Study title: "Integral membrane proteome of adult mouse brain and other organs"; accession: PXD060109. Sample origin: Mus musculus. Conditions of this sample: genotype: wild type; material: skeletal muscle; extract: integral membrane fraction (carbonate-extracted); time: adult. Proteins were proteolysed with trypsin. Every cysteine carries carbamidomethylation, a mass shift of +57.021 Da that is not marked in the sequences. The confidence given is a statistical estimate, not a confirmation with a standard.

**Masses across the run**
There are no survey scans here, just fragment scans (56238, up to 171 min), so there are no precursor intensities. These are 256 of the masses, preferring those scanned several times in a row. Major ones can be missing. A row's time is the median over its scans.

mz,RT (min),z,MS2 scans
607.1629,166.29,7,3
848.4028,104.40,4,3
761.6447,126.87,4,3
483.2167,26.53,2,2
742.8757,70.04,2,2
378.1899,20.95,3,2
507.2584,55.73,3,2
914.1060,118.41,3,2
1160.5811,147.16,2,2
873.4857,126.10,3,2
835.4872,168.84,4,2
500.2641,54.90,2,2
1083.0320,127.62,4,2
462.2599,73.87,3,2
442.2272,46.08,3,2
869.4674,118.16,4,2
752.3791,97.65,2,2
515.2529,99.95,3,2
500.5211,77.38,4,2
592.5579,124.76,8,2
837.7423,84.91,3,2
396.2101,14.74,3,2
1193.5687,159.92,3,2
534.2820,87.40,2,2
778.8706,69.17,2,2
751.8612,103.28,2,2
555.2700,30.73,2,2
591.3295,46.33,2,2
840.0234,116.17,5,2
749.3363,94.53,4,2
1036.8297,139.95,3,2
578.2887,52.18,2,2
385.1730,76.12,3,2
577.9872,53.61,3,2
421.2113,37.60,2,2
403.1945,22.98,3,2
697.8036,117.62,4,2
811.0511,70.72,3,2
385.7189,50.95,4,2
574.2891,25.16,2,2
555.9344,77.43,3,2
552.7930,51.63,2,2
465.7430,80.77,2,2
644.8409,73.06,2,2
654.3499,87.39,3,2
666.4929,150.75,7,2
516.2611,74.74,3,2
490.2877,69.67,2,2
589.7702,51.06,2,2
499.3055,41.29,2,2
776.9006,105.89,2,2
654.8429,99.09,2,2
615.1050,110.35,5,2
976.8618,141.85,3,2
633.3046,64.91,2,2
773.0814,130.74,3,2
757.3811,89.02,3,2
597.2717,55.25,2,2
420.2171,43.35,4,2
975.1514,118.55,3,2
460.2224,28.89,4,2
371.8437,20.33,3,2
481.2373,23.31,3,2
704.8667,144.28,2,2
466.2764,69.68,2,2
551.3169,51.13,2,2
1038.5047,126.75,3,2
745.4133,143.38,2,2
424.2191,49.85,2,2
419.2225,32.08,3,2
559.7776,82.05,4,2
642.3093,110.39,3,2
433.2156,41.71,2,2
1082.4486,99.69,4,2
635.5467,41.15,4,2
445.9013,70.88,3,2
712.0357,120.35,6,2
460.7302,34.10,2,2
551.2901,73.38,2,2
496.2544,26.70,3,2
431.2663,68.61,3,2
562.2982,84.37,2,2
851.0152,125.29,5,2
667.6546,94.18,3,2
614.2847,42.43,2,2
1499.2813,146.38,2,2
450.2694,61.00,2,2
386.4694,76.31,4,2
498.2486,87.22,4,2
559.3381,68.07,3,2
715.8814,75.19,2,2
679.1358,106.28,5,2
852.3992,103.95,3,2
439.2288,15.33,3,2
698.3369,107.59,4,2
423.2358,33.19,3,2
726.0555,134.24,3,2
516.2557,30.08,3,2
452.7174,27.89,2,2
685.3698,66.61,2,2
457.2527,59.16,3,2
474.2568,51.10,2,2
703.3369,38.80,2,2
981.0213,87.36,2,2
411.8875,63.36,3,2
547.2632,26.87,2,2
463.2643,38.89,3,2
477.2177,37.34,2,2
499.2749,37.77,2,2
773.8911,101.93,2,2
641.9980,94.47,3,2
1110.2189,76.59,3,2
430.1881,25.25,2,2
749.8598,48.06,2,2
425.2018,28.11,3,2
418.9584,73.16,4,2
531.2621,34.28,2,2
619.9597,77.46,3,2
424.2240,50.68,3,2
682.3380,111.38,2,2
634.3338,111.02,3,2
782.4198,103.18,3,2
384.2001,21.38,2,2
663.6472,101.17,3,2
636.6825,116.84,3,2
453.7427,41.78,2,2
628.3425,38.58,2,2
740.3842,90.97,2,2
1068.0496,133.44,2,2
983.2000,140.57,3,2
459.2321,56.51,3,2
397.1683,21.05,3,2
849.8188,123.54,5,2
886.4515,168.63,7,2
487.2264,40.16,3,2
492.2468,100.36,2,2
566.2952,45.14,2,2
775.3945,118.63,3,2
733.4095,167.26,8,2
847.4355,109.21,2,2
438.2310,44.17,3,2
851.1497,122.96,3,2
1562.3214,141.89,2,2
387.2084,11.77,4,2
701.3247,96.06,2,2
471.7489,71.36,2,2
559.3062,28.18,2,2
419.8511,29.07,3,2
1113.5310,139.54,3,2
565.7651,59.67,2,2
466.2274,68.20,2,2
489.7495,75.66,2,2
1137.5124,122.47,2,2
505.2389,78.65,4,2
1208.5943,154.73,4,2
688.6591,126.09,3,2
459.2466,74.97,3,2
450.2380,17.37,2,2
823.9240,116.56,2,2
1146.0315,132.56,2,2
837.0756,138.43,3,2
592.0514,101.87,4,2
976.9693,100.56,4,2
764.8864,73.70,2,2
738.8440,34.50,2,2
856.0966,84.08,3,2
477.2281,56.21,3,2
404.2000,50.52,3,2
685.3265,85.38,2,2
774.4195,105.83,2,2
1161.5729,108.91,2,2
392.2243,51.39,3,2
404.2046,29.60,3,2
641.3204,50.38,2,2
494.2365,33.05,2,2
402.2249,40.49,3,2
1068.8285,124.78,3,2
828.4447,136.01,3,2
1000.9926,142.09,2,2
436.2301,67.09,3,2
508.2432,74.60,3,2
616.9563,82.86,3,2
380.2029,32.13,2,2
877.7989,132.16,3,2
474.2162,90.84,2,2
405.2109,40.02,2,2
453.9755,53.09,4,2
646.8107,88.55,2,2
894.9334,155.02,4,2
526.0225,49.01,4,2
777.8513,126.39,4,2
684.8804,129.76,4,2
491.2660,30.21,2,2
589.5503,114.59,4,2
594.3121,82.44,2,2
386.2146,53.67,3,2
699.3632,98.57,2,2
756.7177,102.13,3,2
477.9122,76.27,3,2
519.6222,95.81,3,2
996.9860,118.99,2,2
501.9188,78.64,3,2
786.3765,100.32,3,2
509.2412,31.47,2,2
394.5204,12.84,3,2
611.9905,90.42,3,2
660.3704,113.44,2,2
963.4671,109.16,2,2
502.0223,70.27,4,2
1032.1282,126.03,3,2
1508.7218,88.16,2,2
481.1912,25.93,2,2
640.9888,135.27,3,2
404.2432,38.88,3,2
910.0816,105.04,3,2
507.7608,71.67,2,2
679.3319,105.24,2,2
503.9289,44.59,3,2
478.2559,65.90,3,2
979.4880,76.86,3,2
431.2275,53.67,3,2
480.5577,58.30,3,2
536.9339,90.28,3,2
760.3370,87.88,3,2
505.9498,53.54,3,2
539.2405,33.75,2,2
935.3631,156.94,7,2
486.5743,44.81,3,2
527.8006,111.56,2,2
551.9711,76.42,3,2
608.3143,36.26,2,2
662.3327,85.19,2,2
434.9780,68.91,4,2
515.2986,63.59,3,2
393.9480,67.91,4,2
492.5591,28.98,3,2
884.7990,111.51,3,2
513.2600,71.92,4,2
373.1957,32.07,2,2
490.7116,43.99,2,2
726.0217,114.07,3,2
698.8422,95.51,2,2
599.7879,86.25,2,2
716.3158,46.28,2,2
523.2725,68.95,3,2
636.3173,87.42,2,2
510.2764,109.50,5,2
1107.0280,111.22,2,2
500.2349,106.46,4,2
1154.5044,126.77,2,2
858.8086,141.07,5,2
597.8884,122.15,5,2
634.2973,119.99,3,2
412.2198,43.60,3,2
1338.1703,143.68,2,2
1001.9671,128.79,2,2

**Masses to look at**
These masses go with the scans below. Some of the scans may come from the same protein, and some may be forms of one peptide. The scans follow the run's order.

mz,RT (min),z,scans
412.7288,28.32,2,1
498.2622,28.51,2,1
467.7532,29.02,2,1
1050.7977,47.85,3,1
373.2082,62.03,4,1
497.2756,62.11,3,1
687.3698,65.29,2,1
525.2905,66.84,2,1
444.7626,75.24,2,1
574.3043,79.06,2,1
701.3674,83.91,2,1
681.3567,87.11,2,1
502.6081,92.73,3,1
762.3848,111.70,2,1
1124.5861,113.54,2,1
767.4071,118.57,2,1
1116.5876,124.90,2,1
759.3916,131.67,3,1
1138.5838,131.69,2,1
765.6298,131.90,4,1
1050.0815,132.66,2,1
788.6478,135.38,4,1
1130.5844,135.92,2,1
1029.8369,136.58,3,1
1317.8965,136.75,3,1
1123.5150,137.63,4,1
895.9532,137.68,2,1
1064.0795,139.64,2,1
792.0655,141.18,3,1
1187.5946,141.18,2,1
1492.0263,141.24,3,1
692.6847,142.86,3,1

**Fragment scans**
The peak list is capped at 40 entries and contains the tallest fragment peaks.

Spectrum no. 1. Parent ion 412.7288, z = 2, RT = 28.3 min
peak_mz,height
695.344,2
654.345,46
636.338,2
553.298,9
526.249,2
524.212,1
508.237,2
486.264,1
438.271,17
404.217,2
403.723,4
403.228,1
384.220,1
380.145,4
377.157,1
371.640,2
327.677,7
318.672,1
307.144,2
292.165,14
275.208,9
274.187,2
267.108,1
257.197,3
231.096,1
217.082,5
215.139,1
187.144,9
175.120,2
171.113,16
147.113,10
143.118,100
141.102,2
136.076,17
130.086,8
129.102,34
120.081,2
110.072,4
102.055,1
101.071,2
Suggested sequence: GITDYKK (prob. 99%)
Interpreted peaks:
| m/z | ion |
|---|---|
| 147.113 | y1 |
| 275.208 | y2 |
| 438.271 | y3 |
| 553.298 | y4 |
| 654.345 | y5 |
| 327.677 | y5++ |
| 384.220 | y6++ |
| 171.113 | b2 |
| 129.102 | y1-H2O |
| 130.086 | y1-NH3 |
| 257.197 | y2-H2O |
| 636.338 | y5-H2O |
| 318.672 | y5-H2O++ |
| 143.118 | a2 |
| 403.723 | precursor-H2O++ |
| 404.217 | precursor-NH3++ |
| 187.144 | int(IT-CO) |
| 215.139 | int(IT) |
| 217.082 | int(TD) |
| 292.165 | int(YK) |
| 380.145 | int(TDY) |
| 508.237 | int(TDYK) |
| 136.076 | imm. Y |

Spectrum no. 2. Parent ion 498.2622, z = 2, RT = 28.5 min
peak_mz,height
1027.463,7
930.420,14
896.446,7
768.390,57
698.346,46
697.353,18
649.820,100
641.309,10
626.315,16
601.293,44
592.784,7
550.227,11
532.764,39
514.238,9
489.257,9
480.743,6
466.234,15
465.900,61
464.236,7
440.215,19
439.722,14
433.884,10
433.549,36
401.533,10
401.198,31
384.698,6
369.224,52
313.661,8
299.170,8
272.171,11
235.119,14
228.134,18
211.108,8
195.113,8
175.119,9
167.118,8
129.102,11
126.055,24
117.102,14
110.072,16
Suggested sequence: VQAAHQWR (prob. 99%)
Interpreted peaks:
| m/z | ion |
|---|---|
| 175.119 | y1 |
| 489.257 | y3 |
| 626.315 | y4 |
| 313.661 | y4++ |
| 697.353 | y5 |
| 768.390 | y6 |
| 384.698 | y6++ |
| 896.446 | y7 |
| 228.134 | b2 |
| 299.170 | b3 |
| 440.215 | y7-NH3++ |
| 211.108 | b2-NH3 |
| 110.072 | imm. H |

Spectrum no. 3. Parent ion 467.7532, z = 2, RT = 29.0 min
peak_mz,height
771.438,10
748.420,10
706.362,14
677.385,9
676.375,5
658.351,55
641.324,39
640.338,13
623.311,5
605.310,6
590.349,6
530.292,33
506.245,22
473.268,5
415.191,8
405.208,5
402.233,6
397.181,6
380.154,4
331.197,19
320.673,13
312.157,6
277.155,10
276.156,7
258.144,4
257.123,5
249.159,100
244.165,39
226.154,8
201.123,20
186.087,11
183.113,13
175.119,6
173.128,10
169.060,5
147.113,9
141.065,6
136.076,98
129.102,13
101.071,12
Suggested sequence: YIQGAASPK (prob. 99%)
Interpreted peaks:
| m/z | ion |
|---|---|
| 147.113 | y1 |
| 244.165 | y2 |
| 331.197 | y3 |
| 402.233 | y4 |
| 473.268 | y5 |
| 530.292 | y6 |
| 658.351 | y7 |
| 771.438 | y8 |
| 277.155 | b2 |
| 405.208 | b3 |
| 129.102 | y1-H2O |
| 226.154 | y2-H2O |
| 640.338 | y7-H2O |
| 641.324 | y7-NH3 |
| 320.673 | y7-H2O++ |
| 249.159 | a2 |
| 186.087 | int(QG) |
| 257.123 | int(QGA) |
| 101.071 | imm. Q |
| 136.076 | imm. Y |

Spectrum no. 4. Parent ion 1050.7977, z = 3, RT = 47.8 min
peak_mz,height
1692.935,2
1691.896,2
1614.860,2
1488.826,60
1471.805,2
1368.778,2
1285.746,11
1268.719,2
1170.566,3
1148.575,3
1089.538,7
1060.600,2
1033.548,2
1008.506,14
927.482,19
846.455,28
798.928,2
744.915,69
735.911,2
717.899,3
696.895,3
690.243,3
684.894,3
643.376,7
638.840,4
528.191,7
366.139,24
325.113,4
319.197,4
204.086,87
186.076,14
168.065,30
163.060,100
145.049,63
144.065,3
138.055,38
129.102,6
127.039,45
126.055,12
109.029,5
Suggested sequence: no peptide assigned

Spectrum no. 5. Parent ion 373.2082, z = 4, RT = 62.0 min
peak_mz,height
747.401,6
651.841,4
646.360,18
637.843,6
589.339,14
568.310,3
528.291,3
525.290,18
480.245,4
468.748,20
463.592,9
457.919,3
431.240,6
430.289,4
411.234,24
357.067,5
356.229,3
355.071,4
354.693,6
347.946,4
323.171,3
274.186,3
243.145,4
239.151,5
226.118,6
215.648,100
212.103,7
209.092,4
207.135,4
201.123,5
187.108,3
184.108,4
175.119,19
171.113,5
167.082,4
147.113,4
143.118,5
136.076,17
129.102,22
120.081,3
Suggested sequence: TPNKIDLYDVRR (prob. 99%)
Interpreted peaks:
| m/z | ion |
|---|---|
| 175.119 | y1 |
| 430.289 | y3 |
| 215.648 | y3++ |
| 354.693 | y5++ |
| 411.234 | y6++ |
| 468.748 | y7++ |
| 525.290 | y8++ |
| 589.339 | y9++ |
| 646.360 | y10++ |
| 431.240 | y10+++ |
| 463.592 | y11+++ |
| 347.946 | y11++++ |
| 207.135 | y3-NH3++ |
| 528.291 | y4-NH3 |
| 637.843 | y10-NH3++ |
| 171.113 | a2 |
| 184.108 | int(PN-CO) |
| 212.103 | int(PN) |
| 243.145 | int(NK) |
| 356.229 | int(NKI) |
| 568.310 | int(PNKID) |
| 136.076 | imm. Y |

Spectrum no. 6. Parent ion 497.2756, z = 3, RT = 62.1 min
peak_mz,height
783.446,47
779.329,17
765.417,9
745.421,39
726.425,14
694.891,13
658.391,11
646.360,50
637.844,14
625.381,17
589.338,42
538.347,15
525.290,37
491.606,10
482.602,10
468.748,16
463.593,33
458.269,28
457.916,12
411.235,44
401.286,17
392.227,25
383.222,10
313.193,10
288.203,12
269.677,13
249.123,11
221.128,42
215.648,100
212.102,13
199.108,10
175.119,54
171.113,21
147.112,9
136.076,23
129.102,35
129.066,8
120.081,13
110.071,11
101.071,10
Same neutral mass as scan 5, at another charge and at about the same time. Recurring here: scan 5's y1, y3++, y6++, y7++, y8++, y9++, y10++ and y11+++.
Suggested sequence: TPNKIDLYDVRR (prob. 99%)
Interpreted peaks:
| m/z | ion |
|---|---|
| 175.119 | y1 |
| 215.648 | y3++ |
| 411.235 | y6++ |
| 468.748 | y7++ |
| 525.290 | y8++ |
| 589.338 | y9++ |
| 646.360 | y10++ |
| 694.891 | y11++ |
| 463.593 | y11+++ |
| 199.108 | b2 |
| 221.128 | b4++ |
| 637.844 | y10-NH3++ |
| 765.417 | b7-NH3 |
| 171.113 | a2 |
| 212.102 | int(PN) |
| 136.076 | imm. Y |
Probable second peptide in the scan: AGSRYEDSNNLGTSHLLR/4 at m/z 498.25, with b2 129.066, y2 288.203, y3 401.286, y4 538.347, y5 625.381, y6 726.425, b7 779.329, y7 783.446

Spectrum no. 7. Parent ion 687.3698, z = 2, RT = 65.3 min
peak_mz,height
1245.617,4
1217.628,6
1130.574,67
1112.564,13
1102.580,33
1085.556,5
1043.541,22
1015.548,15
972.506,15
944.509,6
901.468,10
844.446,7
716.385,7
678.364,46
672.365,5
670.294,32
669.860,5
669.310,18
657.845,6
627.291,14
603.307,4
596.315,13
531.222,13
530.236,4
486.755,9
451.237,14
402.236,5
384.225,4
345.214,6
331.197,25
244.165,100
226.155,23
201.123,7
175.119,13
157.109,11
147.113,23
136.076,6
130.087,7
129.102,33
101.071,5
Against scan 3, the neutral mass is about 439.23 Da heavier. The peaks in common include that scan's y1, y2, y3 and y4. Shifted by that mass: scan 3's b2 to 716.385 (b5 here), b3 to 844.446 (b6 here).
Suggested sequence: RPWYIQGAASPK (prob. 99%)
Interpreted peaks:
| m/z | ion |
|---|---|
| 147.113 | y1 |
| 244.165 | y2 |
| 331.197 | y3 |
| 402.236 | y4 |
| 1217.628 | y11 |
| 603.307 | b4 |
| 716.385 | b5 |
| 844.446 | b6 |
| 901.468 | b7 |
| 451.237 | b7++ |
| 972.506 | b8 |
| 486.755 | b8++ |
| 1043.541 | b9 |
| 1130.574 | b10 |
| 129.102 | y1-H2O |
| 130.087 | y1-NH3 |
| 226.155 | y2-H2O |
| 384.225 | y4-H2O |
| 1112.564 | b10-H2O |
| 944.509 | a8 |
| 1015.548 | a9 |
| 1102.580 | a10 |
| 678.364 | precursor-H2O++ |
| 101.071 | imm. Q |
| 136.076 | imm. Y |

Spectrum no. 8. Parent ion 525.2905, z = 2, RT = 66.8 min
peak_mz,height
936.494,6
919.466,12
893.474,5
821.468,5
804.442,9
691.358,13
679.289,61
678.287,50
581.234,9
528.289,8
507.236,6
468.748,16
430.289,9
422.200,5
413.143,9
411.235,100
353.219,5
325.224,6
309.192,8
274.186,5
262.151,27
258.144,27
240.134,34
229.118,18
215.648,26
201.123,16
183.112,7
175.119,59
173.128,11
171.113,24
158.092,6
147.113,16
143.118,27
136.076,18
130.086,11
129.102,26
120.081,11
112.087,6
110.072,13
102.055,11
Against scan 5, the neutral mass is about 440.24 Da lighter. Recurring here: scan 5's y1, y3, y6++ and y7++.
Suggested sequence: IDLYDVRR (prob. 98%)
Interpreted peaks:
| m/z | ion |
|---|---|
| 175.119 | y1 |
| 430.289 | y3 |
| 821.468 | y6 |
| 411.235 | y6++ |
| 936.494 | y7 |
| 468.748 | y7++ |
| 229.118 | b2 |
| 158.092 | y1-NH3 |
| 528.289 | y4-NH3 |
| 691.358 | y5-NH3 |
| 804.442 | y6-NH3 |
| 919.466 | y7-NH3 |
| 201.123 | a2 |
| 112.087 | imm. R-NH3 |
| 136.076 | imm. Y |

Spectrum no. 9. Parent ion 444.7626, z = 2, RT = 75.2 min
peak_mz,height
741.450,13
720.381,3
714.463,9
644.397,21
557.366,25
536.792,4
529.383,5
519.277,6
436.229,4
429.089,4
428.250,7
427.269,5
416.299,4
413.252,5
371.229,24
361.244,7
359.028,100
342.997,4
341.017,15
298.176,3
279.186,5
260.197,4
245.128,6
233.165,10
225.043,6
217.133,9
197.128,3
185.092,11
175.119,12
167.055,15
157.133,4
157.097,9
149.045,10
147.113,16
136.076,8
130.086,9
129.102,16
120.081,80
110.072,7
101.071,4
Suggested sequence: FPSPVTIK (prob. 99%)
Interpreted peaks:
| m/z | ion |
|---|---|
| 147.113 | y1 |
| 260.197 | y2 |
| 361.244 | y3 |
| 557.366 | y5 |
| 279.186 | y5++ |
| 644.397 | y6 |
| 741.450 | y7 |
| 371.229 | y7++ |
| 245.128 | b2 |
| 129.102 | y1-H2O |
| 130.086 | y1-NH3 |
| 217.133 | a2 |
| 157.097 | int(PS-CO) |
| 185.092 | int(PS) |
| 197.128 | int(PV) |
| 298.176 | int(PVT) |
| 120.081 | imm. F |

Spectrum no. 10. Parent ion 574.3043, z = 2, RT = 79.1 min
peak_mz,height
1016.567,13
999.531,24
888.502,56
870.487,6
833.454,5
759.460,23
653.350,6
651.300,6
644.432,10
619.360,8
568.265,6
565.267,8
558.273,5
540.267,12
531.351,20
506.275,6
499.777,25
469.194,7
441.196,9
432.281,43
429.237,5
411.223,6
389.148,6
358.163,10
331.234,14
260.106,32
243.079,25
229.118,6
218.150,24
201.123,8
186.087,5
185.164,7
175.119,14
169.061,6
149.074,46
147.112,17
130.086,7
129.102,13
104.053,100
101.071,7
Suggested sequence: MQEDLVTLAK (prob. 99%)
Interpreted peaks:
| m/z | ion |
|---|---|
| 147.112 | y1 |
| 218.150 | y2 |
| 331.234 | y3 |
| 432.281 | y4 |
| 531.351 | y5 |
| 644.432 | y6 |
| 759.460 | y7 |
| 888.502 | y8 |
| 1016.567 | y9 |
| 260.106 | b2 |
| 389.148 | b3 |
| 129.102 | y1-H2O |
| 130.086 | y1-NH3 |
| 201.123 | y2-NH3 |
| 870.487 | y8-H2O |
| 999.531 | y9-NH3 |
| 499.777 | y9-H2O++ |
| 243.079 | b2-NH3 |
| 229.118 | int(DL) |
| 358.163 | int(EDL) |
| 429.237 | int(DLVT) |
| 101.071 | imm. Q |
| 104.053 | imm. M |

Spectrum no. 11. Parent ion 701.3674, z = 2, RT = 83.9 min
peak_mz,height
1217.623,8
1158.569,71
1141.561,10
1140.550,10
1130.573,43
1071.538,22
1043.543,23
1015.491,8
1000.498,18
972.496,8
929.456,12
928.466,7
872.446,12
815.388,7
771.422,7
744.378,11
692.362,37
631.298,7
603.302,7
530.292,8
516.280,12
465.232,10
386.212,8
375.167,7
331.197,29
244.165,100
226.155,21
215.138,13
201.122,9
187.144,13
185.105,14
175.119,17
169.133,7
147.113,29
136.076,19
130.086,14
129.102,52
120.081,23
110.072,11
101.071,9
Against scan 7, this peptide measures about 28.00 Da heavier. Recurring here: that scan's y1, y2, y3 and y11. Moved by the same mass, divided by the ion's charge: scan 7's b4 to 631.298, b5 to 744.378, b6 to 872.446, b7 to 929.456, b7++ to 465.232.
Suggested sequence: [Formyl]-RPWYIQGAASPK (prob. 80%); alternatively anything else (prob. 20%)
Interpreted peaks:
| m/z | ion |
|---|---|
| 147.113 | y1 |
| 244.165 | y2 |
| 331.197 | y3 |
| 530.292 | y6 |
| 771.422 | y8 |
| 1217.623 | y11 |
| 185.105 | b1 |
| 631.298 | b4 |
| 744.378 | b5 |
| 872.446 | b6 |
| 929.456 | b7 |
| 465.232 | b7++ |
| 1000.498 | b8 |
| 1071.538 | b9 |
| 1158.569 | b10 |
| 129.102 | y1-H2O |
| 130.086 | y1-NH3 |
| 226.155 | y2-H2O |
| 1140.550 | b10-H2O |
| 1141.561 | b10-NH3 |
| 603.302 | a4 |
| 972.496 | a8 |
| 1043.543 | a9 |
| 1130.573 | a10 |
| 692.362 | precursor-H2O++ |
| 101.071 | imm. Q |
| 136.076 | imm. Y |

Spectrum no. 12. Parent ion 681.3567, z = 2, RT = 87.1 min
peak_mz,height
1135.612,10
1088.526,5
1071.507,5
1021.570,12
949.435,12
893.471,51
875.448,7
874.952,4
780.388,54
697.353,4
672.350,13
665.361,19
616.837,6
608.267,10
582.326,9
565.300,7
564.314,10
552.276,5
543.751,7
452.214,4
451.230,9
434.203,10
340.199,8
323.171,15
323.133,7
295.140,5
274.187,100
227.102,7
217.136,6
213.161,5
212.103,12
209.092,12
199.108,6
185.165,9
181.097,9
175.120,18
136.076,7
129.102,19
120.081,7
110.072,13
Suggested sequence: [Formyl]-TPNKIDLYDVR (prob. 90%)
Interpreted peaks:
| m/z | ion |
|---|---|
| 175.120 | y1 |
| 274.187 | y2 |
| 552.276 | y4 |
| 665.361 | y5 |
| 780.388 | y6 |
| 893.471 | y7 |
| 1021.570 | y8 |
| 1135.612 | y9 |
| 616.837 | y10++ |
| 227.102 | b2 |
| 582.326 | b5 |
| 697.353 | b6 |
| 1088.526 | b9 |
| 209.092 | b2-H2O |
| 323.133 | b3-H2O |
| 451.230 | b4-H2O |
| 452.214 | b4-NH3 |
| 564.314 | b5-H2O |
| 565.300 | b5-NH3 |
| 1071.507 | b9-NH3 |
| 199.108 | a2 |
| 672.350 | precursor-H2O++ |
| 212.103 | int(PN) |
| 340.199 | int(PNK) |
| 136.076 | imm. Y |

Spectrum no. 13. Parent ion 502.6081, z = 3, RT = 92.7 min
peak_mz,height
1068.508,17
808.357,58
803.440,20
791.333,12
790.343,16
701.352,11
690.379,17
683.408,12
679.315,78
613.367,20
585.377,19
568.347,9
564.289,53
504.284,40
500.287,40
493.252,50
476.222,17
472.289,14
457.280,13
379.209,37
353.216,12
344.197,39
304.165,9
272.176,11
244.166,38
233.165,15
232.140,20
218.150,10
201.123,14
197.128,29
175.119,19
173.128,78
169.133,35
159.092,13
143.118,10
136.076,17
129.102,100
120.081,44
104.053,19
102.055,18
Suggested sequence: IKPVFIEDANFGR (prob. 98%)
Interpreted peaks:
| m/z | ion |
|---|---|
| 175.119 | y1 |
| 232.140 | y2 |
| 379.209 | y3 |
| 493.252 | y4 |
| 564.289 | y5 |
| 679.315 | y6 |
| 808.357 | y7 |
| 1068.508 | y9 |
| 585.377 | b5 |
| 476.222 | y4-NH3 |
| 790.343 | y7-H2O |
| 791.333 | y7-NH3 |
| 568.347 | b5-NH3 |
| 169.133 | int(PV-CO) |
| 197.128 | int(PV) |
| 344.197 | int(PVF) |
| 457.280 | int(PVFI) |
| 472.289 | int(KPVF) |
| 701.352 | int(PVFIED) |
| 102.055 | imm. E |
| 120.081 | imm. F |

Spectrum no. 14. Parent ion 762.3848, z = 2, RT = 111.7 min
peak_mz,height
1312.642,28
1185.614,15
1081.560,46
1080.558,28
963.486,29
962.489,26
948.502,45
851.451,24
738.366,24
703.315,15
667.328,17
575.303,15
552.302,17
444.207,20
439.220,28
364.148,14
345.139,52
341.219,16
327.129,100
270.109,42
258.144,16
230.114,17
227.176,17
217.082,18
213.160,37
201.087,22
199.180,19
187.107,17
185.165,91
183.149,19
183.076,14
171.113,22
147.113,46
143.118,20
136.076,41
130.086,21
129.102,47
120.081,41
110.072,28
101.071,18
Suggested sequence: [Formyl]-TASGVTQLADIYEK (prob. 90%)
Interpreted peaks:
| m/z | ion |
|---|---|
| 147.113 | y1 |
| 439.220 | y3 |
| 552.302 | y4 |
| 667.328 | y5 |
| 738.366 | y6 |
| 851.451 | y7 |
| 1080.558 | y9 |
| 201.087 | b2 |
| 345.139 | b4 |
| 444.207 | b5 |
| 129.102 | y1-H2O |
| 130.086 | y1-NH3 |
| 258.144 | y2-H2O |
| 962.489 | y8-NH3 |
| 183.076 | b2-H2O |
| 270.109 | b3-H2O |
| 327.129 | b4-H2O |
| 230.114 | int(TQ) |
| 101.071 | imm. Q |
| 136.076 | imm. Y |
| 963.486 | y8-NH3 isotope |

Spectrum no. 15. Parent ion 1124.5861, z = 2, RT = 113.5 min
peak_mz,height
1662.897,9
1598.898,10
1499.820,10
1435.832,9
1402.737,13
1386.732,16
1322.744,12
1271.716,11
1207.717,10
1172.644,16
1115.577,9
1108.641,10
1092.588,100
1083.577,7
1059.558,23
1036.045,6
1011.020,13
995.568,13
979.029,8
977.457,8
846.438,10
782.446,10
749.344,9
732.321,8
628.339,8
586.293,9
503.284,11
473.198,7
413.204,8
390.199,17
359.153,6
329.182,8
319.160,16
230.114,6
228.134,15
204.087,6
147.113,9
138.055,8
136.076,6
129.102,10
Suggested sequence: INTQEYLDVLGRPM[Oxidation]VLAGDK (prob. 99%)
Interpreted peaks:
| m/z | ion |
|---|---|
| 147.113 | y1 |
| 319.160 | y3 |
| 390.199 | y4 |
| 503.284 | y5 |
| 846.438 | y8 |
| 1059.558 | y10 |
| 1172.644 | y11 |
| 1271.716 | y12 |
| 1386.732 | y13 |
| 1499.820 | y14 |
| 1662.897 | y15 |
| 1011.020 | y18++ |
| 228.134 | b2 |
| 329.182 | b3 |
| 749.344 | b6 |
| 977.457 | b8 |
| 1402.737 | b12 |
| 129.102 | y1-H2O |
| 782.446 | y8-CH4SO |
| 995.568 | y10-CH4SO |
| 1108.641 | y11-CH4SO |
| 1207.717 | y12-CH4SO |
| 1322.744 | y13-CH4SO |
| 1435.832 | y14-CH4SO |
| 1598.898 | y15-CH4SO |
| 979.029 | y18-CH4SO++ |
| 732.321 | b6-NH3 |
| 1092.588 | precursor-CH4SO++ |
| 1115.577 | precursor-H2O++ |
| 230.114 | int(TQ) |
| 359.153 | int(TQE) |
| 473.198 | int(NTQE) |
| 136.076 | imm. Y |

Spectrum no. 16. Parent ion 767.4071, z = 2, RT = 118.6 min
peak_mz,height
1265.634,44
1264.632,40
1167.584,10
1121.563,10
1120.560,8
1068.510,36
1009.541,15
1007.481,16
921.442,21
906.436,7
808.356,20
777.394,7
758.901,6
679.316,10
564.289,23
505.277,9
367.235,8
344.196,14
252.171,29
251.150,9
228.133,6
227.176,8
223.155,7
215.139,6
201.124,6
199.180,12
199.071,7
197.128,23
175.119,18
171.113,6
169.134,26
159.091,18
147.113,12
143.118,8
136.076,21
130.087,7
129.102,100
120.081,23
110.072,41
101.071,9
Compared with scan 13, this peptide measures about 28.00 Da heavier. The peaks in common include scan 13's y1, y5, y6, y7 and y9.
Suggested sequence: [Formyl]-IKPVFIEDANFGR (prob. 85%); alternatively anything else (prob. 15%)
Interpreted peaks:
| m/z | ion |
|---|---|
| 175.119 | y1 |
| 564.289 | y5 |
| 679.316 | y6 |
| 808.356 | y7 |
| 921.442 | y8 |
| 1068.510 | y9 |
| 1167.584 | y10 |
| 1264.632 | y11 |
| 367.235 | b3 |
| 252.171 | b2-H2O |
| 344.196 | int(PVF) |
| 120.081 | imm. F |
| 1265.634 | y11 isotope |

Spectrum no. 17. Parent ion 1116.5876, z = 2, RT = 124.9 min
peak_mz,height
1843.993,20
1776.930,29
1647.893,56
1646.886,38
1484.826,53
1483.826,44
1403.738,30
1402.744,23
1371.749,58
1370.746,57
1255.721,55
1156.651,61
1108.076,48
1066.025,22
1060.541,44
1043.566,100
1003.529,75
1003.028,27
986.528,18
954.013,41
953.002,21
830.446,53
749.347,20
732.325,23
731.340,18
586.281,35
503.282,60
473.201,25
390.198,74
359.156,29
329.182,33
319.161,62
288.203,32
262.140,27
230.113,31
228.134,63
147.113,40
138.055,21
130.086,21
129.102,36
Against scan 15, the neutral mass is about 16.00 Da lighter. The peaks in common include that scan's b2, b3, b6, b12, y1, y3, y4 and y5. Moved by the same mass: scan 15's y8 to 830.446, y10 to 1043.566, y11 to 1156.651, y12 to 1255.721, y13 to 1370.746.
Suggested sequence: INTQEYLDVLGRPMVLAGDK (prob. 99%)
Interpreted peaks:
| m/z | ion |
|---|---|
| 147.113 | y1 |
| 262.140 | y2 |
| 319.161 | y3 |
| 390.198 | y4 |
| 503.282 | y5 |
| 830.446 | y8 |
| 1043.566 | y10 |
| 1156.651 | y11 |
| 1255.721 | y12 |
| 1370.746 | y13 |
| 1483.826 | y14 |
| 1646.886 | y15 |
| 1003.028 | y18++ |
| 228.134 | b2 |
| 329.182 | b3 |
| 586.281 | b5 |
| 749.347 | b6 |
| 1402.744 | b12 |
| 129.102 | y1-H2O |
| 130.086 | y1-NH3 |
| 731.340 | b6-H2O |
| 732.325 | b6-NH3 |
| 1108.076 | precursor-NH3++ |
| 230.113 | int(TQ) |
| 359.156 | int(TQE) |
| 473.201 | int(NTQE) |
| 1371.749 | y13 isotope |
| 1403.738 | b12 isotope |
| 1484.826 | y14 isotope |
| 1647.893 | y15 isotope |

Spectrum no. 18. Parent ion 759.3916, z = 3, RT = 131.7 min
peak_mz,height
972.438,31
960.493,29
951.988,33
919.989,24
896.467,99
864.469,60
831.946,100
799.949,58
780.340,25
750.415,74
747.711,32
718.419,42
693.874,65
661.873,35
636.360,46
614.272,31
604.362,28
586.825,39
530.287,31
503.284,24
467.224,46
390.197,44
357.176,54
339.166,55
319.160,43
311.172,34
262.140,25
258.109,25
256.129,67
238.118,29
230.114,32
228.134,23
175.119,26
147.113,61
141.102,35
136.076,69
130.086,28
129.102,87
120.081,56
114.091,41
Against scan 15, this peptide measures about 28.00 Da heavier. Shared peaks include scan 15's y1, y3, y4 and y5. Shifted by that mass: that scan's b2 to 256.129, b3 to 357.176.
Suggested sequence: [Formyl]-INTQEYLDVLGRPM[Oxidation]VLAGDK (prob. 75%); alternatively [Formyl]-INTQEYLDVLGRP[Oxidation]MVLAGDK (prob. 15%)
Localization is not certain.
Interpreted peaks (top candidate):
| m/z | ion |
|---|---|
| 147.113 | y1 |
| 262.140 | y2 |
| 319.160 | y3 |
| 390.197 | y4 |
| 503.284 | y5 |
| 530.287 | y10++ |
| 586.825 | y11++ |
| 636.360 | y12++ |
| 693.874 | y13++ |
| 750.415 | y14++ |
| 831.946 | y15++ |
| 896.467 | y16++ |
| 960.493 | y17++ |
| 256.129 | b2 |
| 357.176 | b3 |
| 614.272 | b5 |
| 129.102 | y1-H2O |
| 130.086 | y1-NH3 |
| 604.362 | y12-CH4SO++ |
| 661.873 | y13-CH4SO++ |
| 718.419 | y14-CH4SO++ |
| 799.949 | y15-CH4SO++ |
| 864.469 | y16-CH4SO++ |
| 951.988 | y17-NH3++ |
| 238.118 | b2-H2O |
| 339.166 | b3-H2O |
| 467.224 | b4-H2O |
| 114.091 | a1 |
| 228.134 | a2 |
| 230.114 | int(TQ) |
| 258.109 | int(QE) |
| 136.076 | imm. Y |

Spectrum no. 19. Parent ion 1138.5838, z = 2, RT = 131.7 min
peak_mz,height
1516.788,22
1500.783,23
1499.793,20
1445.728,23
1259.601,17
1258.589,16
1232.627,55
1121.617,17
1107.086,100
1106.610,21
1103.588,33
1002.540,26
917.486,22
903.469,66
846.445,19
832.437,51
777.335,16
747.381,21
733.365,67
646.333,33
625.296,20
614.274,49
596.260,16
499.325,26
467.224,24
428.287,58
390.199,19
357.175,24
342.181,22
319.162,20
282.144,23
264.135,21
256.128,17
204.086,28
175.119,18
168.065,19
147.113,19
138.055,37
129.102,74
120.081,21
Suggested sequence: [Formyl]-INTQEYLDVLGRPM[Oxidation]VLAGDK (prob. 35%); alternatively [Formyl]-INTQEYLDVLGRP[Oxidation]MVLAGDK (prob. 5%); alternatively anything else (prob. 60%)
Localization is not certain.
Interpreted peaks (top candidate):
| m/z | ion |
|---|---|
| 147.113 | y1 |
| 319.162 | y3 |
| 390.199 | y4 |
| 846.445 | y8 |
| 1002.540 | y9 |
| 256.128 | b2 |
| 357.175 | b3 |
| 614.274 | b5 |
| 777.335 | b6 |
| 129.102 | y1-H2O |
| 467.224 | b4-H2O |
| 596.260 | b5-H2O |

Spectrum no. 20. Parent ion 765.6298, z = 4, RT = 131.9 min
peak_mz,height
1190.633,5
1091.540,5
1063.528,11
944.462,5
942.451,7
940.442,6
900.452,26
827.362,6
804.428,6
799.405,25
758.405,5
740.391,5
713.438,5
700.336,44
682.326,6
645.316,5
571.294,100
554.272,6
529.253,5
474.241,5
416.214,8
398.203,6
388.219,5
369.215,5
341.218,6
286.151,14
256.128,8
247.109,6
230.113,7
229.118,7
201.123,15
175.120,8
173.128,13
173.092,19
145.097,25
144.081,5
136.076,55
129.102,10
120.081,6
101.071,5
Suggested sequence: TASGVTQLADIYEKYQDLYTVEPNNAR (prob. 99%)
Interpreted peaks:
| m/z | ion |
|---|---|
| 175.120 | y1 |
| 474.241 | y4 |
| 571.294 | y5 |
| 286.151 | y5++ |
| 700.336 | y6 |
| 799.405 | y7 |
| 900.452 | y8 |
| 173.092 | b2 |
| 416.214 | b5 |
| 645.316 | b7 |
| 758.405 | b8 |
| 944.462 | b10 |
| 942.451 | b17++ |
| 554.272 | y5-NH3 |
| 682.326 | y6-H2O |
| 398.203 | b5-H2O |
| 740.391 | b8-H2O |
| 145.097 | a2 |
| 388.219 | a5 |
| 173.128 | int(VT-CO) |
| 201.123 | int(VT) |
| 229.118 | int(DI) |
| 230.113 | int(TQ) |
| 101.071 | imm. Q |
| 136.076 | imm. Y |

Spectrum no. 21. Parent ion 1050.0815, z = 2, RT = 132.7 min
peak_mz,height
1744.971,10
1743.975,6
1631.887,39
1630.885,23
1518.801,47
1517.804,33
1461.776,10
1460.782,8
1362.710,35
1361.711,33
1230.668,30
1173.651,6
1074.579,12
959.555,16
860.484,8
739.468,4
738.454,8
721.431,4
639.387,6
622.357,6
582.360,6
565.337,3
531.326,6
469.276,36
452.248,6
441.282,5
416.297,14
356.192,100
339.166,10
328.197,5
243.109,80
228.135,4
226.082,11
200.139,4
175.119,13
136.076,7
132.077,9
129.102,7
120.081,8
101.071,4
Suggested sequence: NQLILGVMGVDVSLEDIKR (prob. 99%)
Interpreted peaks:
| m/z | ion |
|---|---|
| 175.119 | y1 |
| 416.297 | y3 |
| 531.326 | y4 |
| 860.484 | y7 |
| 959.555 | y8 |
| 1074.579 | y9 |
| 1173.651 | y10 |
| 1230.668 | y11 |
| 1361.711 | y12 |
| 1460.782 | y13 |
| 1517.804 | y14 |
| 1630.885 | y15 |
| 1743.975 | y16 |
| 243.109 | b2 |
| 356.192 | b3 |
| 469.276 | b4 |
| 582.360 | b5 |
| 639.387 | b6 |
| 738.454 | b7 |
| 226.082 | b2-NH3 |
| 339.166 | b3-NH3 |
| 452.248 | b4-NH3 |
| 565.337 | b5-NH3 |
| 622.357 | b6-NH3 |
| 721.431 | b7-NH3 |
| 328.197 | a3 |
| 441.282 | a4 |
| 101.071 | imm. Q |
| 1362.710 | y12 isotope |
| 1461.776 | y13 isotope |
| 1518.801 | y14 isotope |
| 1631.887 | y15 isotope |
| 1744.971 | y16 isotope |

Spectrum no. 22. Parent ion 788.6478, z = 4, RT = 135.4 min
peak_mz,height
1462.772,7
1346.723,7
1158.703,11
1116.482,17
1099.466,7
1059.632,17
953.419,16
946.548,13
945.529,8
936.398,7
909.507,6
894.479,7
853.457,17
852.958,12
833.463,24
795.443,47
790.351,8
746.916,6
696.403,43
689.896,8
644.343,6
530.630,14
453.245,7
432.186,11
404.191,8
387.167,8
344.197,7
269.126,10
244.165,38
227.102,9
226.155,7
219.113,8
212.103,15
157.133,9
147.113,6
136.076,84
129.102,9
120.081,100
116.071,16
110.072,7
Suggested sequence: FTLCPNGYYFAIDPNGYVLLHPNLQPK (prob. 99%)
Interpreted peaks:
| m/z | ion |
|---|---|
| 147.113 | y1 |
| 244.165 | y2 |
| 696.403 | y6 |
| 833.463 | y7 |
| 946.548 | y8 |
| 1059.632 | y9 |
| 1158.703 | y10 |
| 689.896 | y12++ |
| 746.916 | y13++ |
| 795.443 | y14++ |
| 530.630 | y14+++ |
| 852.958 | y15++ |
| 909.507 | y16++ |
| 790.351 | b7 |
| 953.419 | b8 |
| 1116.482 | b9 |
| 129.102 | y1-H2O |
| 226.155 | y2-H2O |
| 344.197 | b3-H2O |
| 936.398 | b8-NH3 |
| 212.103 | int(PN) |
| 219.113 | int(FA) |
| 269.126 | int(PNG) |
| 432.186 | int(PNGY) |
| 453.245 | int(PNLQ) |
| 644.343 | int(PNGYVL) |
| 110.072 | imm. H |
| 120.081 | imm. F |
| 136.076 | imm. Y |
| 853.457 | y15++ isotope |

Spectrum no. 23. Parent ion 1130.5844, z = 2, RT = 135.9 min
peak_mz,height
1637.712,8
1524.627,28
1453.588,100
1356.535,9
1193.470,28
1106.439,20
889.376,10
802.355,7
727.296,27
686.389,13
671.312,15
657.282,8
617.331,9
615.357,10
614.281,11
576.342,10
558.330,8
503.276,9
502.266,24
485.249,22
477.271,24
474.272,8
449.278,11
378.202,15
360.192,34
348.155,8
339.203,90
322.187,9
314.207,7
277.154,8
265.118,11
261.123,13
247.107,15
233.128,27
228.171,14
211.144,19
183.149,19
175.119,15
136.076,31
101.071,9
Suggested sequence: [Formyl]-INTQEYLDVLGRPMVLAGDK (prob. 35%); alternatively KELVSCSSLRYLLPEYFR (prob. 5%); alternatively anything else (prob. 60%)
The fragments do not clearly separate these candidates.
Interpreted peaks (top candidate):
| m/z | ion |
|---|---|
| 503.276 | y5 |
| 614.281 | b5 |
| 101.071 | imm. Q |
| 136.076 | imm. Y |

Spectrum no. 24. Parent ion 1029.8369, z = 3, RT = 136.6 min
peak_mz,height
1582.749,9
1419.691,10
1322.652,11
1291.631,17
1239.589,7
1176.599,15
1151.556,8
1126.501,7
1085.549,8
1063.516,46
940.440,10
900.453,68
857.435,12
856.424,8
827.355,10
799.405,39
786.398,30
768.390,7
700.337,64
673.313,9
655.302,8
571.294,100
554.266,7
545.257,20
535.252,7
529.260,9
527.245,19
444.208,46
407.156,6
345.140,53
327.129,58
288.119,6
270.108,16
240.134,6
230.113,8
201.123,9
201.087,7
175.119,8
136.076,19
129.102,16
Relative to scan 20, this peptide measures about 28.00 Da heavier. Shared peaks include scan 20's y1, y5, y6, y7 and y8. Shifted by that mass: scan 20's b2 to 201.087, b5 to 444.208, b7 to 673.313, b8 to 786.398.
Suggested sequence: [Formyl]-TASGVTQLADIYEKYQDLYTVEPNNAR (prob. 90%)
Interpreted peaks:
| m/z | ion |
|---|---|
| 175.119 | y1 |
| 571.294 | y5 |
| 700.337 | y6 |
| 799.405 | y7 |
| 900.453 | y8 |
| 1063.516 | y9 |
| 1176.599 | y10 |
| 1291.631 | y11 |
| 1419.691 | y12 |
| 1582.749 | y13 |
| 1151.556 | y19++ |
| 1322.652 | y22++ |
| 201.087 | b2 |
| 288.119 | b3 |
| 345.140 | b4 |
| 444.208 | b5 |
| 545.257 | b6 |
| 673.313 | b7 |
| 786.398 | b8 |
| 857.435 | b9 |
| 1085.549 | b11 |
| 554.266 | y5-NH3 |
| 270.108 | b3-H2O |
| 327.129 | b4-H2O |
| 527.245 | b6-H2O |
| 655.302 | b7-H2O |
| 768.390 | b8-H2O |
| 201.123 | int(VT) |
| 230.113 | int(TQ) |
| 407.156 | int(YQD) |
| 535.252 | int(KYQD) |
| 136.076 | imm. Y |

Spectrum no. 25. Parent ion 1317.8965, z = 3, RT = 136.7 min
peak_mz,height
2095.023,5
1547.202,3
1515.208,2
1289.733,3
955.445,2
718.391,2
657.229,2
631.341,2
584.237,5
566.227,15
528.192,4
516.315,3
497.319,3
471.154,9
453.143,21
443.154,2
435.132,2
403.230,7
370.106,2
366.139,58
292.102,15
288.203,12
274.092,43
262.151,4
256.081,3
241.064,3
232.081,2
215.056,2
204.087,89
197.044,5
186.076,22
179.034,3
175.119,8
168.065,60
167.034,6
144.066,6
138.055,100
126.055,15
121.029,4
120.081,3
Suggested sequence: unidentified

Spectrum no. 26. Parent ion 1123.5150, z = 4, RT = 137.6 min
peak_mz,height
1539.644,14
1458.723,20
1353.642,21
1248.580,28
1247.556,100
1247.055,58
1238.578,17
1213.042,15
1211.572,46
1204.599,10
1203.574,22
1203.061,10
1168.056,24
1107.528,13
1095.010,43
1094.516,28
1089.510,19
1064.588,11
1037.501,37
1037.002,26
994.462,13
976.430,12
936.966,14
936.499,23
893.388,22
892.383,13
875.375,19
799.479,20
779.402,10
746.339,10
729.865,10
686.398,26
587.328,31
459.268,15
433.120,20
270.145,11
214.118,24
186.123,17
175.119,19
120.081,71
Suggested sequence: TSVSEM[Oxidation]LETLSDDDFVNVASFN[Deamidated]SNAQDVSCFQHLVQANVR (prob. 60%); alternatively TSVSEM[Oxidation]LETLSDDDFVNVASFNSN[Deamidated]AQDVSCFQHLVQANVR (prob. 20%); alternatively TSVSEM[Oxidation]LETLSDDDFVNVASFNSNAQ[Deamidated]DVSCFQHLVQANVR (prob. 5%); alternatively anything else (prob. 15%)
Localization is not certain.
Interpreted peaks (top candidate):
| m/z | ion |
|---|---|
| 175.119 | y1 |
| 459.268 | y4 |
| 587.328 | y5 |
| 686.398 | y6 |
| 799.479 | y7 |
| 1064.588 | y9 |
| 1458.723 | y12 |
| 729.865 | y12++ |
| 779.402 | y13++ |
| 1037.002 | y18++ |
| 1094.516 | y19++ |
| 1168.056 | y20++ |
| 1211.572 | y21++ |
| 1353.642 | y24++ |
| 893.388 | b8 |
| 1107.528 | b10 |
| 1539.644 | b14 |
| 1203.061 | y21-NH3++ |
| 1238.578 | y22-NH3++ |
| 270.145 | b3-H2O |
| 746.339 | b7-H2O |
| 875.375 | b8-H2O |
| 976.430 | b9-H2O |
| 1089.510 | b10-H2O |
| 186.123 | int(VN-CO) |
| 214.118 | int(VN) |
| 433.120 | int(SDDD) |
| 120.081 | imm. F |
| 1037.501 | y18++ isotope |
| 1095.010 | y19++ isotope |

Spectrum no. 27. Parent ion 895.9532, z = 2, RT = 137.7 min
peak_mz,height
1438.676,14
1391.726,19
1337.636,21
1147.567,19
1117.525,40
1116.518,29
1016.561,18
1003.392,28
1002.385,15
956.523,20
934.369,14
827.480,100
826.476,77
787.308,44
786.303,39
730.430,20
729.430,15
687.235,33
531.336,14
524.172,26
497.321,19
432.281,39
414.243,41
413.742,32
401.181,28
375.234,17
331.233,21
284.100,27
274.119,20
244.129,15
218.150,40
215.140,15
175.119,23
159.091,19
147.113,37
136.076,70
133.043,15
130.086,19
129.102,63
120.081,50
Suggested sequence: [Formyl]-SWVDKMQEDLVTLAK (prob. 30%); alternatively anything else (prob. 70%)
Interpreted peaks:
| m/z | ion |
|---|---|
| 147.113 | y1 |
| 218.150 | y2 |
| 331.233 | y3 |
| 432.281 | y4 |
| 1016.561 | y9 |
| 401.181 | b3 |
| 129.102 | y1-H2O |
| 130.086 | y1-NH3 |
| 284.100 | b2-H2O |
| 274.119 | a2 |
| 159.091 | imm. W |

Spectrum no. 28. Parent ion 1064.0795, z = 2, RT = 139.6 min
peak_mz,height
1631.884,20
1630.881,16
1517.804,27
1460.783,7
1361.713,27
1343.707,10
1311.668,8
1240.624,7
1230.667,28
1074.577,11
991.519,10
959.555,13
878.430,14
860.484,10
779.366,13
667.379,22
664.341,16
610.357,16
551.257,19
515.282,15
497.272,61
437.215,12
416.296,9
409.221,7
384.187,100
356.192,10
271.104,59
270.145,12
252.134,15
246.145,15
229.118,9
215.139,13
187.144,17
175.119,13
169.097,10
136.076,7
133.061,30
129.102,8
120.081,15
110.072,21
Relative to scan 21, this peptide measures about 28.00 Da heavier. Recurring here: scan 21's y7, y8, y9, y11, y12, y13, y14 and y15. Moved by the same mass: scan 21's b2 to 271.104, b3 to 384.187, b4 to 497.272, b5 to 610.357, b6 to 667.379.
Suggested sequence: [Formyl]-NQLILGVMGVDVSLEDIKR (prob. 90%)
Interpreted peaks:
| m/z | ion |
|---|---|
| 175.119 | y1 |
| 416.296 | y3 |
| 860.484 | y7 |
| 959.555 | y8 |
| 1074.577 | y9 |
| 1230.667 | y11 |
| 1361.713 | y12 |
| 1460.783 | y13 |
| 1517.804 | y14 |
| 1630.881 | y15 |
| 271.104 | b2 |
| 384.187 | b3 |
| 497.272 | b4 |
| 610.357 | b5 |
| 667.379 | b6 |
| 1343.707 | y12-H2O |
| 356.192 | a3 |
| 229.118 | int(DI) |
| 1631.884 | y15 isotope |

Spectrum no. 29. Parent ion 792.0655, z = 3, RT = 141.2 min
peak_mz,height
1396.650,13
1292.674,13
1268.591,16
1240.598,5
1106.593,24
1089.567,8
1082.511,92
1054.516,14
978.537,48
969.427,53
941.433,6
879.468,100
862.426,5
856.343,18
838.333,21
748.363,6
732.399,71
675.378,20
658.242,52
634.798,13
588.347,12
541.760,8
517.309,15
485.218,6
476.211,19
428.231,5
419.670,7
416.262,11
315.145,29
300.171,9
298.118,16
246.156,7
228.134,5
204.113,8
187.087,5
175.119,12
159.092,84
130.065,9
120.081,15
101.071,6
Suggested sequence: [Formyl]-NRDEDPTLLWQVFGSATGLAR (prob. 60%); alternatively anything else (prob. 40%)
Interpreted peaks:
| m/z | ion |
|---|---|
| 175.119 | y1 |
| 246.156 | y2 |
| 416.262 | y4 |
| 517.309 | y5 |
| 588.347 | y6 |
| 675.378 | y7 |
| 732.399 | y8 |
| 879.468 | y9 |
| 978.537 | y10 |
| 1106.593 | y11 |
| 1292.674 | y12 |
| 658.242 | b5 |
| 856.343 | b7 |
| 969.427 | b8 |
| 485.218 | b8++ |
| 1082.511 | b9 |
| 541.760 | b9++ |
| 1268.591 | b10 |
| 634.798 | b10++ |
| 1396.650 | b11 |
| 748.363 | b12++ |
| 1089.567 | y11-NH3 |
| 838.333 | b7-H2O |
| 419.670 | b7-H2O++ |
| 476.211 | b8-H2O++ |
| 941.433 | a8 |
| 1054.516 | a9 |
| 1240.598 | a10 |
| 228.134 | int(QV) |
| 300.171 | int(LW) |
| 315.145 | int(WQ) |
| 428.231 | int(LWQ) |
| 101.071 | imm. Q |
| 120.081 | imm. F |
| 159.092 | imm. W |

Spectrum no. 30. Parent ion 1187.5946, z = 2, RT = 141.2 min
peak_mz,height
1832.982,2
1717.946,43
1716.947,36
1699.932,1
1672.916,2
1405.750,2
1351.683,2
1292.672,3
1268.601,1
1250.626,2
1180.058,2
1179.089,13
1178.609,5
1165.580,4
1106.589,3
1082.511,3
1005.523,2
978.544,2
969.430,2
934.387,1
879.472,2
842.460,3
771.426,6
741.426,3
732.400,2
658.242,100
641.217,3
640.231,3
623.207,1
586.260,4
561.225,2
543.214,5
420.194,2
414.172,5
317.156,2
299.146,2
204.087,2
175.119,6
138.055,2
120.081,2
Suggested sequence: [Formyl]-NRDEDPTLLWQVFGSATGLAR (prob. 90%)
Interpreted peaks:
| m/z | ion |
|---|---|
| 175.119 | y1 |
| 732.400 | y8 |
| 879.472 | y9 |
| 978.544 | y10 |
| 1106.589 | y11 |
| 1292.672 | y12 |
| 1405.750 | y13 |
| 1716.947 | y16 |
| 299.146 | b2 |
| 414.172 | b3 |
| 543.214 | b4 |
| 658.242 | b5 |
| 969.430 | b8 |
| 1082.511 | b9 |
| 1268.601 | b10 |
| 1699.932 | y16-NH3 |
| 640.231 | b5-H2O |
| 641.217 | b5-NH3 |
| 1178.609 | precursor-H2O++ |
| 1179.089 | precursor-NH3++ |
| 120.081 | imm. F |
| 1717.946 | y16 isotope |

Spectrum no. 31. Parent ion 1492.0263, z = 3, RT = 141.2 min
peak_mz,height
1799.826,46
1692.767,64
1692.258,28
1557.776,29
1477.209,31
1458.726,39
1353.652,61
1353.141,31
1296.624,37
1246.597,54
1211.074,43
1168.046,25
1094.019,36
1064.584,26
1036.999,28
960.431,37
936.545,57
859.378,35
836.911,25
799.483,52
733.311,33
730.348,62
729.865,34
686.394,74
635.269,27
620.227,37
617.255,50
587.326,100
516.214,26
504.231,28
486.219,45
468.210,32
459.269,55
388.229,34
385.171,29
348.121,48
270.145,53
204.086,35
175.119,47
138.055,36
Suggested sequence: TSVSEMLETLSDDDFVNVASFNSNAQDVSCFQHLVQANVR (prob. 90%)
Interpreted peaks:
| m/z | ion |
|---|---|
| 175.119 | y1 |
| 388.229 | y3 |
| 459.269 | y4 |
| 587.326 | y5 |
| 686.394 | y6 |
| 799.483 | y7 |
| 936.545 | y8 |
| 1064.584 | y9 |
| 1458.726 | y12 |
| 729.865 | y12++ |
| 1557.776 | y13 |
| 836.911 | y14++ |
| 1036.999 | y18++ |
| 1094.019 | y19++ |
| 1211.074 | y21++ |
| 1246.597 | y22++ |
| 1353.141 | y24++ |
| 1692.258 | y30++ |
| 504.231 | b5 |
| 635.269 | b6 |
| 270.145 | b3-H2O |
| 486.219 | b5-H2O |
| 617.255 | b6-H2O |
| 730.348 | b7-H2O |
| 859.378 | b8-H2O |
| 960.431 | b9-H2O |
| 348.121 | int(SEM) |
| 1353.652 | y24++ isotope |
| 1692.767 | y30++ isotope |

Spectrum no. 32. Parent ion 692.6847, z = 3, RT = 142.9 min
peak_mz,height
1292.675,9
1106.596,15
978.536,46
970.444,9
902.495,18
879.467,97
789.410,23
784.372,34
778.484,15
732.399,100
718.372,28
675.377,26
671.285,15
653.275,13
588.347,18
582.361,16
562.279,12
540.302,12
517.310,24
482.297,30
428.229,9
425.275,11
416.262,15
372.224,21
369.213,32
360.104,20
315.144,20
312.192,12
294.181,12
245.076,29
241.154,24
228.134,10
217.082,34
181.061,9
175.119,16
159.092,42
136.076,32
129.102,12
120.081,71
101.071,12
Against scan 30, this peptide measures about 298.14 Da lighter. The peaks in common include scan 30's y1, y8, y9, y10, y11 and y12. Moved by the same mass: scan 30's b4 to 245.076 (b2 here), b5 to 360.104 (b3 here), b8 to 671.285 (b6 here), b9 to 784.372 (b7 here), b10 to 970.444 (b8 here).
Suggested sequence: DEDPTLLWQVFGSATGLAR (prob. 99%)
Interpreted peaks:
| m/z | ion |
|---|---|
| 175.119 | y1 |
| 416.262 | y4 |
| 517.310 | y5 |
| 588.347 | y6 |
| 675.377 | y7 |
| 732.399 | y8 |
| 879.467 | y9 |
| 978.536 | y10 |
| 1106.596 | y11 |
| 1292.675 | y12 |
| 245.076 | b2 |
| 360.104 | b3 |
| 671.285 | b6 |
| 784.372 | b7 |
| 970.444 | b8 |
| 653.275 | b6-H2O |
| 217.082 | a2 |
| 228.134 | int(QV) |
| 294.181 | int(PTL-H2O) |
| 312.192 | int(PTL) |
| 315.144 | int(WQ) |
| 425.275 | int(PTLL) |
| 428.229 | int(LWQ) |
| 101.071 | imm. Q |
| 120.081 | imm. F |
| 159.092 | imm. W |

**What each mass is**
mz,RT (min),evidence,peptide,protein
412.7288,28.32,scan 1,GITDYKK,Cacna2d1
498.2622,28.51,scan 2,VQAAHQWR,Cacna2d1
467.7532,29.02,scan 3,YIQGAASPK,Cacna2d1
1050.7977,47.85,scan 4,unknown,-
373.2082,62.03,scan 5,TPNKIDLYDVRR,Cacna2d1
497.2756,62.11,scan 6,TPNKIDLYDVRR,Cacna2d1
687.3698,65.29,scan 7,RPWYIQGAASPK,Cacna2d1
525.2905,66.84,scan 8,IDLYDVRR,Cacna2d1 (or a close relative)
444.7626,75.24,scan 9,FPSPVTIK,Cacna2d1
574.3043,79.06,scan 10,MQEDLVTLAK,Cacna2d1
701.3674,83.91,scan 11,[Formyl]-RPWYIQGAASPK (uncertain),"Cacna2d1, if the peptide is right"
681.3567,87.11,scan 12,[Formyl]-TPNKIDLYDVR,Cacna2d1
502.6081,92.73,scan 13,IKPVFIEDANFGR,Cacna2d1
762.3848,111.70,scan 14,[Formyl]-TASGVTQLADIYEK,Cacna2d1
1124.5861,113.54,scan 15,INTQEYLDVLGRPM[Oxidation]VLAGDK,Cacna2d1
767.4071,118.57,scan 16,[Formyl]-IKPVFIEDANFGR,Cacna2d1
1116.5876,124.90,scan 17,INTQEYLDVLGRPMVLAGDK,Cacna2d1
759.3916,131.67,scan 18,[Formyl]-INTQEYLDVLGRPM[Oxidation]VLAGDK (site uncertain),Cacna2d1
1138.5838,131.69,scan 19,[Formyl]-INTQEYLDVLGRPM[Oxidation]VLAGDK (only a guess),"Cacna2d1, if the peptide is right"
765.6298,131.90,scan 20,TASGVTQLADIYEKYQDLYTVEPNNAR,Cacna2d1
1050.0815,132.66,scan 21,NQLILGVMGVDVSLEDIKR,Cacna2d1
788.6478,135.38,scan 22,FTLCPNGYYFAIDPNGYVLLHPNLQPK,Cacna2d1
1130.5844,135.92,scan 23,[Formyl]-INTQEYLDVLGRPMVLAGDK (only a guess),"Cacna2d1, if the peptide is right"
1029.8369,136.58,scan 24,[Formyl]-TASGVTQLADIYEKYQDLYTVEPNNAR,Cacna2d1
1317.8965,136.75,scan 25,unknown,-
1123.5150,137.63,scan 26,TSVSEM[Oxidation]LETLSDDDFVNVASFN[Deamidated]SNAQDVSCFQHLVQANVR (site uncertain),Cacna2d1
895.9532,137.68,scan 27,[Formyl]-SWVDKMQEDLVTLAK (only a guess),"Cacna2d1, if the peptide is right"
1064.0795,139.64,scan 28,[Formyl]-NQLILGVMGVDVSLEDIKR,Cacna2d1
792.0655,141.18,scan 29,[Formyl]-NRDEDPTLLWQVFGSATGLAR (uncertain),"Cacna2d1, if the peptide is right"
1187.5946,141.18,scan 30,[Formyl]-NRDEDPTLLWQVFGSATGLAR,Cacna2d1
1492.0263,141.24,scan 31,TSVSEMLETLSDDDFVNVASFNSNAQDVSCFQHLVQANVR,Cacna2d1
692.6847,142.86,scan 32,DEDPTLLWQVFGSATGLAR,Cacna2d1

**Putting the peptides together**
- Scans 1, 2, 3, 5, 6, 7, 8, 9, 10, 12, 13, 14, 15, 16, 17, 18, 20, 21, 22, 24, 26, 28, 30, 31 and 32: 18 peptides of Voltage-dependent calcium channel subunit alpha-2/delta-1 (Cacna2d1, O08532). These scans cover residues 27-34, 40-76, 107-114, 145-157, 196-216, 229-252, 274-313, 329-335, 421-440, 481-499 and 504-530 of its 1103 residues. 1 of the peptides could also come from a close relative. Scans 11, 19, 23, 27 and 29 may belong here too.